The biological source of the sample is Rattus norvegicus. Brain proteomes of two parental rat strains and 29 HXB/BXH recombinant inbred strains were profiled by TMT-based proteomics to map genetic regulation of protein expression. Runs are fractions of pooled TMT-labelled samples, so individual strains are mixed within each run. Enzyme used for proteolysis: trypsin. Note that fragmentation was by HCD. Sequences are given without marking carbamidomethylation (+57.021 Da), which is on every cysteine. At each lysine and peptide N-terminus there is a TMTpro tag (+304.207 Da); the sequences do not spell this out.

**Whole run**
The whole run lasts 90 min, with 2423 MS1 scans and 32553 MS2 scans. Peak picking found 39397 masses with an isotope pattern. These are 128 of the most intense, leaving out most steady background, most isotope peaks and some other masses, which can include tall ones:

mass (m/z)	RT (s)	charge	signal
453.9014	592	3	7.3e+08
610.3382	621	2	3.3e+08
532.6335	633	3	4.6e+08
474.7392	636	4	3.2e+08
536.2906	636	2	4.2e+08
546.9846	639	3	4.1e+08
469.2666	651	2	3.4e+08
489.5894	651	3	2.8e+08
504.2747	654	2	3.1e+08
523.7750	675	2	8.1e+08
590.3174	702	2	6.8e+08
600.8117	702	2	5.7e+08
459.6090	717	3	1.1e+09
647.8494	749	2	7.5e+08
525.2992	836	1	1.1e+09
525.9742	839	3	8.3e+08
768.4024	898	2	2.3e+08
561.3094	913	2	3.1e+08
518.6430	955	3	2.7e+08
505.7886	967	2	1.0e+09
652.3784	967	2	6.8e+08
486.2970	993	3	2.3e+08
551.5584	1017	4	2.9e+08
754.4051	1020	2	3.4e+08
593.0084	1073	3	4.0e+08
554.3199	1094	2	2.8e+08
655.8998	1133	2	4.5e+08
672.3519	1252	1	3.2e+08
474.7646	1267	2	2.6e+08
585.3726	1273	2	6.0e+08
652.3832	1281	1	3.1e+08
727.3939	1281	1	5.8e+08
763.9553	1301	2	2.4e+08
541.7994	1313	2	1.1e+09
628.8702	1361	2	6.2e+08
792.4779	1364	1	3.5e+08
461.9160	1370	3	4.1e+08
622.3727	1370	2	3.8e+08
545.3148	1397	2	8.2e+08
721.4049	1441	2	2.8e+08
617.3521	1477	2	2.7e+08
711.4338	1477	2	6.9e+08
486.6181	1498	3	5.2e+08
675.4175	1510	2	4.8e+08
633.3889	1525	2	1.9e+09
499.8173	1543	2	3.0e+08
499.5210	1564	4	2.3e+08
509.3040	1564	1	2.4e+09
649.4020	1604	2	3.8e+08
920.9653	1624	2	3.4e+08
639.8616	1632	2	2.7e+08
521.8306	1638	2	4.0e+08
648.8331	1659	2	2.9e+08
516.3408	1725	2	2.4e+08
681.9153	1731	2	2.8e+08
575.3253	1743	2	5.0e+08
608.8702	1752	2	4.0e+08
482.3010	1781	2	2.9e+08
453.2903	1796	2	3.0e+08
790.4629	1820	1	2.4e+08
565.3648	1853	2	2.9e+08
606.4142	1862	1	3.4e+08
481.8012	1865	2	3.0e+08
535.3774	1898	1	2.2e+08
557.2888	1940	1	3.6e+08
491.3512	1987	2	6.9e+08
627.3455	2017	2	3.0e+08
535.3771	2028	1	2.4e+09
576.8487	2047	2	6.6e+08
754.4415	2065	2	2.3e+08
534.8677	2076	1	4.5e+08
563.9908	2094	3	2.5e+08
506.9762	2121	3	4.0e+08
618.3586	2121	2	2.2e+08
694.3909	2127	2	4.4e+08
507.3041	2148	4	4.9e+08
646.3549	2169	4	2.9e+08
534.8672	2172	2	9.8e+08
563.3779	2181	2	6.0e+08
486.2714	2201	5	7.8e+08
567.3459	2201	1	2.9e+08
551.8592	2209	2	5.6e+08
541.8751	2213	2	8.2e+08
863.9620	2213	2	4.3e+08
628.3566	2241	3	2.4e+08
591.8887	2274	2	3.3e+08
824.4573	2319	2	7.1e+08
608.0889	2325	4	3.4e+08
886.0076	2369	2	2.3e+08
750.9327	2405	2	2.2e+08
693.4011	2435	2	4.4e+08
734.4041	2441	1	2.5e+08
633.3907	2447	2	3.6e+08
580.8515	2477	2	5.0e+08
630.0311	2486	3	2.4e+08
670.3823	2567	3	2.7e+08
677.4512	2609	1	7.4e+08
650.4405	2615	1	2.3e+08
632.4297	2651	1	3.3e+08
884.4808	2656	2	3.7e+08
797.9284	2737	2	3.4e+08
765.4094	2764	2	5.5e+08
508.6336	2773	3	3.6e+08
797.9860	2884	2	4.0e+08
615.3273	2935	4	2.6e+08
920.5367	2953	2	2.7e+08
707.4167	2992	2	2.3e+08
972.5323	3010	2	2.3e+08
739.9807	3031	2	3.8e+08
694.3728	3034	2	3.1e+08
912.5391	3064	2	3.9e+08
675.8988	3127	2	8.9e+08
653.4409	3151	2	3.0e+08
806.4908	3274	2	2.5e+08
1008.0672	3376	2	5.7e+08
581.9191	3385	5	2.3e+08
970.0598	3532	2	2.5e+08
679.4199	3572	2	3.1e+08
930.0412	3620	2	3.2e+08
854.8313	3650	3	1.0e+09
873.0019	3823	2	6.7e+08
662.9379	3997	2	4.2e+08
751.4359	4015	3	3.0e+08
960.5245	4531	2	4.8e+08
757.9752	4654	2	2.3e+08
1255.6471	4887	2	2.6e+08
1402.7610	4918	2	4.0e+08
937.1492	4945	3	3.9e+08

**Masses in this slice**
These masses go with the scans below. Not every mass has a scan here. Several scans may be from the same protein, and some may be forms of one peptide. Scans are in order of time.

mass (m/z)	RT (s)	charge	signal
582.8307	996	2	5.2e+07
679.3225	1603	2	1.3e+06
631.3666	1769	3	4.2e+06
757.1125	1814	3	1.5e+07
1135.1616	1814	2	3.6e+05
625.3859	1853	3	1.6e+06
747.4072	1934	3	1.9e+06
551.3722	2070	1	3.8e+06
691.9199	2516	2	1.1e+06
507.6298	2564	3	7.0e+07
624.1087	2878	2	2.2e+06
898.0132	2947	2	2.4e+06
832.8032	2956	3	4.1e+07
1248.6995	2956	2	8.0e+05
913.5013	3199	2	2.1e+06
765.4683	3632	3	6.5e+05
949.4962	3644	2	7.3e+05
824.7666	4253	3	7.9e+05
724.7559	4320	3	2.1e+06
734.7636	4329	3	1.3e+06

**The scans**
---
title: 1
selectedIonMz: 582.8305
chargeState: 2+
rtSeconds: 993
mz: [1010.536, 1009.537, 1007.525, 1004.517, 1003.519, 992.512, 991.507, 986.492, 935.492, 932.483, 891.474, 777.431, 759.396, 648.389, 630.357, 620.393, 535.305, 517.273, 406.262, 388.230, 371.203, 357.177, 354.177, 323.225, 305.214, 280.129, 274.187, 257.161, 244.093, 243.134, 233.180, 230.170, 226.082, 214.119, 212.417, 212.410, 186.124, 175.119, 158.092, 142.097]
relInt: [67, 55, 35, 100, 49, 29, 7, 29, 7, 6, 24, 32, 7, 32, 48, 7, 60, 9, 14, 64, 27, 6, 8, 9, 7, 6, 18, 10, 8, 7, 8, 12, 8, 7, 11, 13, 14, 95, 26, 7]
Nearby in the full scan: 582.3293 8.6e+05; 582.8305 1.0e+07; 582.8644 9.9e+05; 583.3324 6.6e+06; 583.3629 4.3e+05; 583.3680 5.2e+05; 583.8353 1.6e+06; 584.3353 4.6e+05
Interpretation: TEIENVR
P(correct): 99%
Source protein: Voltage-gated potassium channel KCNC1 (Kcnc1, P25122)
Matched peaks: 158.09 [y1-NH3], 175.12 [y1], 186.12 [int NV-CO], 214.12 [int NV], 226.08 [int EN-H2O], 243.13 [int EI], 244.09 [int EN], 257.16 [y2-NH3], 274.19 [y2], 305.21 [tag ion], 357.18 [int IEN], 371.20 [y3-NH3], 388.23 [y3], 406.26 [b1], 517.27 [y4], 535.31 [b2], 620.39 [a3], 630.36 [y5], 648.39 [b3], 759.40 [y6], 777.43 [b4], 891.47 [b5]

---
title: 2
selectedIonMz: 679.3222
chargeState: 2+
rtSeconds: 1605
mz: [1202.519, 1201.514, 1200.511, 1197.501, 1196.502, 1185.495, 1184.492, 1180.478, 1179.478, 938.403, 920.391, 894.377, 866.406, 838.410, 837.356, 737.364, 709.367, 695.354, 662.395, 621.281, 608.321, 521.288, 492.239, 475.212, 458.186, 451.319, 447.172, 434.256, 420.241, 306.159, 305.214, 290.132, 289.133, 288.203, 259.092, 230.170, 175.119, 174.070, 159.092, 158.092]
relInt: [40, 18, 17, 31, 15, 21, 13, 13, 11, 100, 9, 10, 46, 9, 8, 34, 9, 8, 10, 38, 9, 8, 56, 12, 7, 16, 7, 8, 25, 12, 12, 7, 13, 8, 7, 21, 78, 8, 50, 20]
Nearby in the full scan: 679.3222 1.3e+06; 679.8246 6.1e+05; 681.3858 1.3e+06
Interpretation: DTSEEWMR
P(correct): 99%
Source protein: Serine/threonine-protein kinase TBK1 (Tbk1, D4A7D3)
Matched peaks: 158.09 [y1-NH3], 159.09 [immonium W], 175.12 [y1], 259.09 [int EE], 289.13 [y2-NH3], 305.21 [tag ion], 306.16 [y2], 420.24 [b1], 447.17 [int EWM], 475.21 [y3-NH3], 492.24 [y3], 521.29 [b2], 608.32 [b3], 621.28 [y4], 709.37 [a4], 737.36 [b4], 837.36 [y6], 838.41 [a5], 866.41 [b5], 920.39 [y7-H2O], 938.40 [y7]

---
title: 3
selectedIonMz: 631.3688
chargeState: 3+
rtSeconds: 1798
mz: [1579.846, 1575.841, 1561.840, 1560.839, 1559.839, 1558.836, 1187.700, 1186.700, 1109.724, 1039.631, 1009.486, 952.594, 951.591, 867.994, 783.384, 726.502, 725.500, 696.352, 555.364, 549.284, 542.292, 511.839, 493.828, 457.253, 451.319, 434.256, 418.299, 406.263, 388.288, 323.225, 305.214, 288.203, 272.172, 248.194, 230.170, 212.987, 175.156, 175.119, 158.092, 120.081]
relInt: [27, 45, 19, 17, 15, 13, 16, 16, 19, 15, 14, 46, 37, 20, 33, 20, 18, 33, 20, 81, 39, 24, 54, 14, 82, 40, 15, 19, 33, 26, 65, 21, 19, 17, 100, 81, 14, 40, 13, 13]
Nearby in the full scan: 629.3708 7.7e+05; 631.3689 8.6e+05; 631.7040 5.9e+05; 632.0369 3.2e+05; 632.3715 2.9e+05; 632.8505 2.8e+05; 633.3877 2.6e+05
Interpretation: EDFSPEKK
P(correct): 99%
Source protein: Microtubule-associated protein 1B (Map1b, P15205)
Matched peaks: 120.08 [immonium F], 305.21 [tag ion], 406.26 [a1], 434.26 [b1], 451.32 [y1], 549.28 [b2], 555.36 [y4^2], 696.35 [b3], 783.38 [b4], 1009.49 [b6], 1109.72 [y4]

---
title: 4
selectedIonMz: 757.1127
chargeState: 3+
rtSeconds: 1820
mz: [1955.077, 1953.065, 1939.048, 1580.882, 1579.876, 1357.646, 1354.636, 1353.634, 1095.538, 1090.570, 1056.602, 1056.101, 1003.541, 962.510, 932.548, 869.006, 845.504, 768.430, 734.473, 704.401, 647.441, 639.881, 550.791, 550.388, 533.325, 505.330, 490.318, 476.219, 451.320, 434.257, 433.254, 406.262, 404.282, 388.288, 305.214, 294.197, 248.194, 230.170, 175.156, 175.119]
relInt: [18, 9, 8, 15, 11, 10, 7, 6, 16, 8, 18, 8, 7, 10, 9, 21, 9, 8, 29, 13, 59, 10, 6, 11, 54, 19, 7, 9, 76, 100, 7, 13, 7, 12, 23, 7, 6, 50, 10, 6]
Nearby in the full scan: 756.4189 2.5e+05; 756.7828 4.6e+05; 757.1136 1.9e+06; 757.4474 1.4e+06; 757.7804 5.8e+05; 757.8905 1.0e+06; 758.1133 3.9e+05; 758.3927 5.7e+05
Interpretation: EVPSKEEQSPVK
P(correct): 99%
Source protein: Microtubule-associated protein 1B (Map1b, P15205)
Matched peaks: 305.21 [tag ion], 406.26 [a1], 434.26 [b1], 451.32 [y1], 505.33 [a2], 533.33 [b2], 550.39 [y2], 639.88 [b6^2], 647.44 [y3], 704.40 [b7^2], 734.47 [y4], 768.43 [b8^2], 845.50 [y5-NH3], 869.01 [y10^2], 1003.54 [int PSKEEQ]

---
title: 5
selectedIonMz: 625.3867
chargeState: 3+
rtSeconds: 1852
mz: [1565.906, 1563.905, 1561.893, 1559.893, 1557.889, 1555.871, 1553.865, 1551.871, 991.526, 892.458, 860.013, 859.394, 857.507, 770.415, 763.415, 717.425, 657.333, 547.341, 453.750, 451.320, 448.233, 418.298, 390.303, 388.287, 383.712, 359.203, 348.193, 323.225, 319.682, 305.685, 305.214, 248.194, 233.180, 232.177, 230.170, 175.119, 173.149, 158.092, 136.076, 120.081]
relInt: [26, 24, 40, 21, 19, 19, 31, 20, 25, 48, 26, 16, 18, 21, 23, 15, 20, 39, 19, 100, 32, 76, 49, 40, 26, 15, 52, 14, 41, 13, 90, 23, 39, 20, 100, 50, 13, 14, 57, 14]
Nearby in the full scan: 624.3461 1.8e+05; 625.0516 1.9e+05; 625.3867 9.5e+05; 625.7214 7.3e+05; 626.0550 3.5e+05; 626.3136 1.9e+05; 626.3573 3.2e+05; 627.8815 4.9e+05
Interpretation: IESEEVKK
P(correct): 99%
Source protein: SLIT-ROBO Rho GTPase-activating protein 1 (Srgap1, F1M287)
Matched peaks: 305.21 [tag ion], 390.30 [a1], 418.30 [b1], 451.32 [y1], 547.34 [b2], 763.42 [b4], 892.46 [b5], 991.53 [b6]

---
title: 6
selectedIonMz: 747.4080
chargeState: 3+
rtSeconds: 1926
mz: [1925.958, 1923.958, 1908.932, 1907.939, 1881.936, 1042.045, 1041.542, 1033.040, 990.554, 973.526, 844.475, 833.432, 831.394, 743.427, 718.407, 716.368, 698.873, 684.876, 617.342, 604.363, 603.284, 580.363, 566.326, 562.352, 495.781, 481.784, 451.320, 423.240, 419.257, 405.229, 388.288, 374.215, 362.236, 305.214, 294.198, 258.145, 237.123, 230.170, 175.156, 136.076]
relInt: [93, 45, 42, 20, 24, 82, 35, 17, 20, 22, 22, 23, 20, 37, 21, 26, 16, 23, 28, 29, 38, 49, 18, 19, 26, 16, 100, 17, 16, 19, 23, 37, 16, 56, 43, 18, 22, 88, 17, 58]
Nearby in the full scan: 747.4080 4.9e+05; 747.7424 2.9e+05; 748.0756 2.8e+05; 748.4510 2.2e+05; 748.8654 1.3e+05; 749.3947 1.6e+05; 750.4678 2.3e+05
Interpretation: TTRTPEVSGYTYEK
P(correct): 90%
Source protein: Microtubule-associated protein 1B (Map1b, P15205)
Matched peaks: 136.08 [immonium Y], 305.21 [tag ion], 451.32 [y1], 495.78 [b6^2], 562.35 [y2-H2O], 580.36 [y2], 617.34 [b9^2], 698.87 [b10^2], 743.43 [y3], 844.48 [y4], 973.53 [b6-NH3], 990.55 [b6]

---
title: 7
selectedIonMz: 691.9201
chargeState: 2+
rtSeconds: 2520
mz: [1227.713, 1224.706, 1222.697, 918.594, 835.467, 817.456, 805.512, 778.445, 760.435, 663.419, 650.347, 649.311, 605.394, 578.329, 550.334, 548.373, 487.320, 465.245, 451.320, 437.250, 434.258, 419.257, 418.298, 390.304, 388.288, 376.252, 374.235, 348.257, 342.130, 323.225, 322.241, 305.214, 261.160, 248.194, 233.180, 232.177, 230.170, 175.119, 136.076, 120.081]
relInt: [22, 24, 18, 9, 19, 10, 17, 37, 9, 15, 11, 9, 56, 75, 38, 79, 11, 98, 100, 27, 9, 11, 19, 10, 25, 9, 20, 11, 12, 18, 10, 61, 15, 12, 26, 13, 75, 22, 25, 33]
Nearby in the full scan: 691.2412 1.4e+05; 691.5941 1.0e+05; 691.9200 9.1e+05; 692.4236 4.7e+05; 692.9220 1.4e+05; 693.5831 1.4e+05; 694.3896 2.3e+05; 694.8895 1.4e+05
Interpretation: CLLSGPK
P(correct): 95%
Source protein: GPI-anchor transamidase component PIGS (Pigs, Q5XI31)
Matched peaks: 305.21 [tag ion], 437.25 [a1], 451.32 [y1], 465.25 [b1], 548.37 [y2], 550.33 [a2], 578.33 [b2], 605.39 [y3], 663.42 [a3], 760.44 [b4-H2O], 778.45 [b4], 805.51 [y5], 817.46 [b5-H2O], 835.47 [b5], 918.59 [y6]

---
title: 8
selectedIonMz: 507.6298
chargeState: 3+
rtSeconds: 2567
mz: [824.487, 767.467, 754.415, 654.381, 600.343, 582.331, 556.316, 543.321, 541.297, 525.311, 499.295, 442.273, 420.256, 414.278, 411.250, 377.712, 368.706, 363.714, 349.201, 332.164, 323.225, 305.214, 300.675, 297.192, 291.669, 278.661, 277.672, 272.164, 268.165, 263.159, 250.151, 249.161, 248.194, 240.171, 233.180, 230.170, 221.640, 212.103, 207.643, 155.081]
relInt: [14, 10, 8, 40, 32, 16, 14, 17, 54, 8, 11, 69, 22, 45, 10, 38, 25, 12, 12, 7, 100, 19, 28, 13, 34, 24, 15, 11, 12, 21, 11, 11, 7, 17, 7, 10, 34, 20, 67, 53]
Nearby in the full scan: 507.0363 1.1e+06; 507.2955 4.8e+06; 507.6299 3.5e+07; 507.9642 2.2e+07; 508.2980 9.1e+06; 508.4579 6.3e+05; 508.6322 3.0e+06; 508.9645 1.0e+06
Interpretation: HTGEGQKR
P(correct): 50%
Source protein: Metaxin 2 (Mtx2, A0A8I6A0S6), if the peptide is right
Matched peaks: 221.64 [b1^2], 263.16 [b2-H2O^2], 272.16 [b2^2], 291.67 [b3-H2O^2], 300.68 [b3^2], 305.21 [tag ion], 414.28 [a1], 442.27 [b1], 525.31 [b2-H2O], 543.32 [b2], 582.33 [b3-H2O], 600.34 [b3]

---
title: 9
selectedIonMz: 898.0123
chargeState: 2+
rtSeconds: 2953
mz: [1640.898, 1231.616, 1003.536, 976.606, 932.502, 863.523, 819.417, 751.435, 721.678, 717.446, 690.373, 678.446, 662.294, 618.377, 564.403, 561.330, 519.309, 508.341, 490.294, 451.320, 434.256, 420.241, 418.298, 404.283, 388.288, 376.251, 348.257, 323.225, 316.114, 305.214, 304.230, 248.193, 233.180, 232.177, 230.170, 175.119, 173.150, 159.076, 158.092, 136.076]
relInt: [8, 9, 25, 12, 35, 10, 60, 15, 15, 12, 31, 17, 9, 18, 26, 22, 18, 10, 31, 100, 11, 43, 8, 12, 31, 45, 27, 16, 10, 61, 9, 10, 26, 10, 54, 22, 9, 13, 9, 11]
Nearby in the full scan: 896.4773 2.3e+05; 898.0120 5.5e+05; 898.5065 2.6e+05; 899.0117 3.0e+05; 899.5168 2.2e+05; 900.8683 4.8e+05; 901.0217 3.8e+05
Interpretation: ANAEELANNLK
P(correct): 99%
Source protein: ATP-dependent RNA helicase DDX42 (Ddx42, A0A8I5ZLP6)
Matched peaks: 305.21 [tag ion], 348.26 [a1], 376.25 [b1], 451.32 [y1], 490.29 [b2], 561.33 [b3], 564.40 [y2], 678.45 [y3], 690.37 [b4], 819.42 [b5], 863.52 [y5], 932.50 [b6], 976.61 [y6], 1003.54 [b7], 1231.62 [b9]

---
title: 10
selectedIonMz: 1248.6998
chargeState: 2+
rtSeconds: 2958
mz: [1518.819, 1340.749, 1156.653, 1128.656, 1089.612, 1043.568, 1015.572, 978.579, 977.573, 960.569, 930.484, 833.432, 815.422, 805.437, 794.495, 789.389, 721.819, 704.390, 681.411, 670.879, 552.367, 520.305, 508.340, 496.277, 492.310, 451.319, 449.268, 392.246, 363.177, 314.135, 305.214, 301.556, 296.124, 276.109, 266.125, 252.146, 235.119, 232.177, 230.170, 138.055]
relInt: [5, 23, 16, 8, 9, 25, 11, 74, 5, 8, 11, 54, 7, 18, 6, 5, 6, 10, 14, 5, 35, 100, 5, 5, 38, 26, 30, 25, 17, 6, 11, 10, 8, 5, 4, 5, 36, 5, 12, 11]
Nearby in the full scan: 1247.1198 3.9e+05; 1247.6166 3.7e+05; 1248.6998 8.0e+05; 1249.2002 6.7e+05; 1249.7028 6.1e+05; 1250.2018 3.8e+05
Interpretation: SGAPSEPLLPHQPSLETK
P(correct): 99%
Source protein: Band 3 anion transport protein (Slc4a1, P23562)
Matched peaks: 235.12 [int PH], 266.13 [int HQ], 296.12 [int PSE-H2O], 305.21 [tag ion], 314.14 [int PSE], 363.18 [int PHQ], 392.25 [b1], 449.27 [b2], 451.32 [y1], 492.31 [a3], 520.31 [b3], 552.37 [y2], 670.88 [y9^2], 681.41 [y3], 704.39 [b5], 794.50 [y4], 805.44 [a6], 815.42 [b6-H2O], 833.43 [b6], 930.48 [b7], 960.57 [y6-H2O], 978.58 [y6], 1015.57 [y16-H2O^2], 1043.57 [b8], 1089.61 [y7-NH3], 1128.66 [a9], 1156.65 [b9], 1340.75 [y9], 1518.82 [b12]

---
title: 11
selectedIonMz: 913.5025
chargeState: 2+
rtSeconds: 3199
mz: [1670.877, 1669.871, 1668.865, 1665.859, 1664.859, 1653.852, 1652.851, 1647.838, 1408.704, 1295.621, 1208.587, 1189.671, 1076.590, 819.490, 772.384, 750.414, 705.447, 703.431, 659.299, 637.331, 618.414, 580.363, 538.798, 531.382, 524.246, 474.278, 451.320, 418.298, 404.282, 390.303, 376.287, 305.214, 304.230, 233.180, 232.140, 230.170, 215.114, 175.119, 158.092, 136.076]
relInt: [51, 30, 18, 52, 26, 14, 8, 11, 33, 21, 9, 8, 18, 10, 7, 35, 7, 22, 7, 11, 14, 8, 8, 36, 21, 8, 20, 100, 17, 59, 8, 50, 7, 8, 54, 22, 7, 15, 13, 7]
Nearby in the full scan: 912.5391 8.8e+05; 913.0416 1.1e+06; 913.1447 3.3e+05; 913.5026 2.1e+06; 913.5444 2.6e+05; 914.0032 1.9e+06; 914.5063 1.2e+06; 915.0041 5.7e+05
Interpretation: IISSNQELIYEGR
P(correct): 99%
Source protein: Serine/threonine-protein kinase TBK1 (Tbk1, D4A7D3)
Matched peaks: 136.08 [immonium Y], 158.09 [y1-NH3], 175.12 [y1], 215.11 [y2-NH3], 232.14 [y2], 305.21 [tag ion], 390.30 [a1], 418.30 [b1], 524.25 [y4], 531.38 [b2], 618.41 [b3], 637.33 [y5], 705.45 [b4], 750.41 [y6], 819.49 [b5], 1076.59 [b7], 1189.67 [b8], 1208.59 [y10], 1295.62 [y11], 1408.70 [y12]

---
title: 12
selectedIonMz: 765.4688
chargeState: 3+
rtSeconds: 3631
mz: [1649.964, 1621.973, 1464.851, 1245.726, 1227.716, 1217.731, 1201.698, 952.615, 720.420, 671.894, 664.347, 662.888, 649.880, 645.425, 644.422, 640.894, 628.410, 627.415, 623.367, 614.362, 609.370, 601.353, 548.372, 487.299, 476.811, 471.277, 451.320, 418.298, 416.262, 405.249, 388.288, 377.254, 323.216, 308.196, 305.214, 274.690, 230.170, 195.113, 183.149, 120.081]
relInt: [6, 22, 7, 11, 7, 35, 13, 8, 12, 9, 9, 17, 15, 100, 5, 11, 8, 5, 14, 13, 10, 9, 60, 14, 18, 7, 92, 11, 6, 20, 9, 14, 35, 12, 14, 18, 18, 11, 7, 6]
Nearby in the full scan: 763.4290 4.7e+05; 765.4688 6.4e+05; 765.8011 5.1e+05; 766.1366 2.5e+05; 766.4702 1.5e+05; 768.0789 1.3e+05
Interpretation: LARPFPTGTPPPLPPK
P(correct): 99%
Source protein: SH3-containing GRB2-like protein 3-interacting protein 1 (Sgip1, P0DJJ3)
Matched peaks: 120.08 [immonium F], 195.11 [int PP], 274.69 [y2^2], 305.21 [tag ion], 308.20 [int PPL], 405.25 [int PPPL], 418.30 [b1], 451.32 [y1], 476.81 [y6^2], 548.37 [y2], 614.36 [b9-H2O^2], 623.37 [b9^2], 627.42 [y3-H2O], 628.41 [b3-NH3], 662.89 [b10-H2O^2], 671.89 [b10^2], 720.42 [b11^2], 952.62 [y6], 1217.73 [a9], 1227.72 [b9-H2O], 1245.73 [b9], 1621.97 [a13], 1649.96 [b13]

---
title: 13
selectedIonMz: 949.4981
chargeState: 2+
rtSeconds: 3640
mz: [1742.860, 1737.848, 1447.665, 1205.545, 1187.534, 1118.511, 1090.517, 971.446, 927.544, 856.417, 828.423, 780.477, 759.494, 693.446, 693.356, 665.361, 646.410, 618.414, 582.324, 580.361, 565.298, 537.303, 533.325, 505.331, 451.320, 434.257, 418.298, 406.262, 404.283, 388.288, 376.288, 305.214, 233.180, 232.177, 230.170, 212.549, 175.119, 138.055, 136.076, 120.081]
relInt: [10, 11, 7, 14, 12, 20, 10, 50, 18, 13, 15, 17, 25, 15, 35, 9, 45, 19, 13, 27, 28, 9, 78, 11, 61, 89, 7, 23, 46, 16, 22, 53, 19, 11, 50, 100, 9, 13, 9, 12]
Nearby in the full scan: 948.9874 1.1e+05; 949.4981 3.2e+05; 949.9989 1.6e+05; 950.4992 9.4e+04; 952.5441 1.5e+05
Interpretation: EMQYDFSLEK
P(correct): 99%
Source protein: Ubiquitin-associated protein 1 (Ubap1, Q5XIS7)
Matched peaks: 120.08 [immonium F], 136.08 [immonium Y], 305.21 [tag ion], 406.26 [a1], 434.26 [b1], 451.32 [y1], 537.30 [a2], 565.30 [b2], 580.36 [y2], 665.36 [a3], 693.36 [b3], 693.45 [y3], 780.48 [y4], 828.42 [a4], 856.42 [b4], 927.54 [y5], 971.45 [b5], 1090.52 [a6], 1118.51 [b6], 1187.53 [b7-H2O], 1205.55 [b7], 1447.67 [b9]

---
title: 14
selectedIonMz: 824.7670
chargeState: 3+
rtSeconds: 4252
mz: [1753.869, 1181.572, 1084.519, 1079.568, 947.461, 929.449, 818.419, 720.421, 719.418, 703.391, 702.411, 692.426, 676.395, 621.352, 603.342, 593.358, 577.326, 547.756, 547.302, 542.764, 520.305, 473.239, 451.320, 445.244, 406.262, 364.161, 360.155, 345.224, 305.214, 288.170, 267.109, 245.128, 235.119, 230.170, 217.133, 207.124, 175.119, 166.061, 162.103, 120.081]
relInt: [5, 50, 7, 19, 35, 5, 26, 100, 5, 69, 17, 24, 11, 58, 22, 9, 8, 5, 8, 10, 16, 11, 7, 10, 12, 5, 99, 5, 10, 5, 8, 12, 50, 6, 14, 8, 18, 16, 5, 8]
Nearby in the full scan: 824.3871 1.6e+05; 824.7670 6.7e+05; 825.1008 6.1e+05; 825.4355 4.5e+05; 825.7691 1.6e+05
Interpretation: TNTVPFDLVPHEDGVAMAVR
P(correct): 99%
Source protein: Mitochondrial ubiquitin ligase activator of NFKB 1 (Mul1, A6ITH8)
Matched peaks: 120.08 [immonium F], 175.12 [y1], 207.12 [int PH-CO], 217.13 [int PF-CO], 235.12 [int PH], 245.13 [int PF], 267.11 [int HE], 305.21 [tag ion], 345.22 [y3], 360.16 [int PFD], 364.16 [int PHE], 406.26 [b1], 445.24 [int TVPF], 473.24 [int PFDL], 520.31 [b2], 542.76 [y10^2], 547.30 [y5], 593.36 [a3], 603.34 [b3-H2O], 621.35 [b3], 692.43 [a4], 702.41 [b4-H2O], 703.39 [y7], 720.42 [b4], 818.42 [y8], 929.45 [y9-H2O], 947.46 [y9], 1079.57 [b7], 1084.52 [y10], 1181.57 [y11]

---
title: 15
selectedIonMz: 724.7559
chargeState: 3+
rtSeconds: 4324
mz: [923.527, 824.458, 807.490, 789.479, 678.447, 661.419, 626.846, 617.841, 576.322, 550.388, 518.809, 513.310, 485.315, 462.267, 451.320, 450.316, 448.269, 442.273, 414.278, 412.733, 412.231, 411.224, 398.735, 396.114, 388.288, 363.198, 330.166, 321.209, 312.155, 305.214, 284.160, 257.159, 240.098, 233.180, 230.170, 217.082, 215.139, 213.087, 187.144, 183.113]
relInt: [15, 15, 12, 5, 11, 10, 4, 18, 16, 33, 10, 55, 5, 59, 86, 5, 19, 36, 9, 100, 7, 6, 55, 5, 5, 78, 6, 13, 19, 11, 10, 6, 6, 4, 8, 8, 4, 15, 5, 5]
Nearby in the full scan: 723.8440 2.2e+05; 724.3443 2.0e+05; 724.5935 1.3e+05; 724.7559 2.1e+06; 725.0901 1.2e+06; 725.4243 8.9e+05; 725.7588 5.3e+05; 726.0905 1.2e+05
Interpretation: HAPDVVLDTLEQVK
P(correct): 99%
Source protein: SLIT-ROBO Rho GTPase-activating protein 1 (Srgap1, F1M287)
Matched peaks: 187.14 [int TL-CO], 213.09 [int PD], 215.14 [int TL], 217.08 [int DT], 257.16 [b2^2], 305.21 [tag ion], 312.16 [int PDV], 330.17 [int LDT], 363.20 [b4^2], 411.22 [int PDVV], 412.73 [b5^2], 414.28 [a1], 442.27 [b1], 451.32 [y1], 462.27 [b6^2], 485.32 [a2], 513.31 [b2], 518.81 [b7^2], 550.39 [y2], 576.32 [b8^2], 617.84 [b9-H2O^2], 626.85 [b9^2], 661.42 [y3-NH3], 678.45 [y3], 789.48 [y4-H2O], 807.49 [y4], 824.46 [b5], 923.53 [b6]

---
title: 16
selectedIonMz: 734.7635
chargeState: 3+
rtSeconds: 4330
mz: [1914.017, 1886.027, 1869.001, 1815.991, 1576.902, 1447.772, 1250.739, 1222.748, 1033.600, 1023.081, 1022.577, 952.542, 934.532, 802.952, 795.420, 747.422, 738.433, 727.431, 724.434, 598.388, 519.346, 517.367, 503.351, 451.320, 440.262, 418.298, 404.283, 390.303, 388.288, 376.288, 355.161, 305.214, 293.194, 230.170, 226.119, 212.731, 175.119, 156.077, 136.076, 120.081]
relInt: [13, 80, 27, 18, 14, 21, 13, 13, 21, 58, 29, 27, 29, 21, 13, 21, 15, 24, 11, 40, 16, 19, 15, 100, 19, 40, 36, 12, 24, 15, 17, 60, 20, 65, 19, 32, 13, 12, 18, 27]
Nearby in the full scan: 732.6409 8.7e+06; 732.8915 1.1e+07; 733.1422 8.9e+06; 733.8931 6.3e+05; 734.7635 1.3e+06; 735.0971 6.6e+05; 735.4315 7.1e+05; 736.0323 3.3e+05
Interpretation: LTFREVLSPQEFK
P(correct): 99%
Source protein: Neural cell adhesion molecule 2 (Ncam2, Q6RKB3)
Matched peaks: 120.08 [immonium F], 305.21 [tag ion], 355.16 [int PQE], 390.30 [a1], 418.30 [b1], 451.32 [y1], 519.35 [b2], 598.39 [y2], 727.43 [y3], 738.43 [b10^2], 802.95 [b11^2], 934.53 [b5-NH3], 952.54 [y5], 1033.60 [b6-NH3], 1222.75 [a8], 1250.74 [b8]

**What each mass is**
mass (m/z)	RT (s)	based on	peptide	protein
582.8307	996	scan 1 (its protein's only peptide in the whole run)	TEIENVR	Kcnc1 (rests on one peptide)
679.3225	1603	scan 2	DTSEEWMR	Tbk1
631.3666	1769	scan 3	EDFSPEKK	Map1b
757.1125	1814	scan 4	EVPSKEEQSPVK	Map1b
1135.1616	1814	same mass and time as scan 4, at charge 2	EVPSKEEQSPVK	Map1b
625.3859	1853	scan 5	IESEEVKK	Srgap1
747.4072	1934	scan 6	TTRTPEVSGYTYEK	Map1b
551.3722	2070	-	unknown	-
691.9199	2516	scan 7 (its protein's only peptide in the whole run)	CLLSGPK	Pigs (rests on one peptide)
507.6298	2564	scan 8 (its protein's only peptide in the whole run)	HTGEGQKR (uncertain)	Mtx2, if the peptide is right (rests on one peptide)
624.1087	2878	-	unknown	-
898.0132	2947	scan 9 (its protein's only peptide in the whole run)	ANAEELANNLK	Ddx42 (rests on one peptide)
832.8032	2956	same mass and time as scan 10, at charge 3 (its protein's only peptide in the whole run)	SGAPSEPLLPHQPSLETK	Slc4a1 (rests on one peptide)
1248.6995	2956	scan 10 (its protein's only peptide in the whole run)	SGAPSEPLLPHQPSLETK	Slc4a1 (rests on one peptide)
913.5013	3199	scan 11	IISSNQELIYEGR	Tbk1
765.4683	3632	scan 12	LARPFPTGTPPPLPPK	Sgip1
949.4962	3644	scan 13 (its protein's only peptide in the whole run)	EMQYDFSLEK	Ubap1 (rests on one peptide)
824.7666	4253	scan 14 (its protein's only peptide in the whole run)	TNTVPFDLVPHEDGVAMAVR	Mul1 (rests on one peptide)
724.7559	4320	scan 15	HAPDVVLDTLEQVK	Srgap1
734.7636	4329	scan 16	LTFREVLSPQEFK	Ncam2

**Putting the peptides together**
- Scans 2 and 11: 2 peptides of Serine/threonine-protein kinase TBK1 (Tbk1, D4A7D3). These scans cover residues 345-357 and 614-621 of its 729 residues.
- Scans 3, 4 and 6: 3 peptides of Microtubule-associated protein 1B (Map1b, P15205). These scans cover residues 606-617, 1462-1469 and 1956-1969 of its 2461 residues.
- Scans 5 and 15: 2 peptides of SLIT-ROBO Rho GTPase-activating protein 1 (Srgap1, F1M287). These scans cover residues 371-378 and 984-997 of its 1085 residues.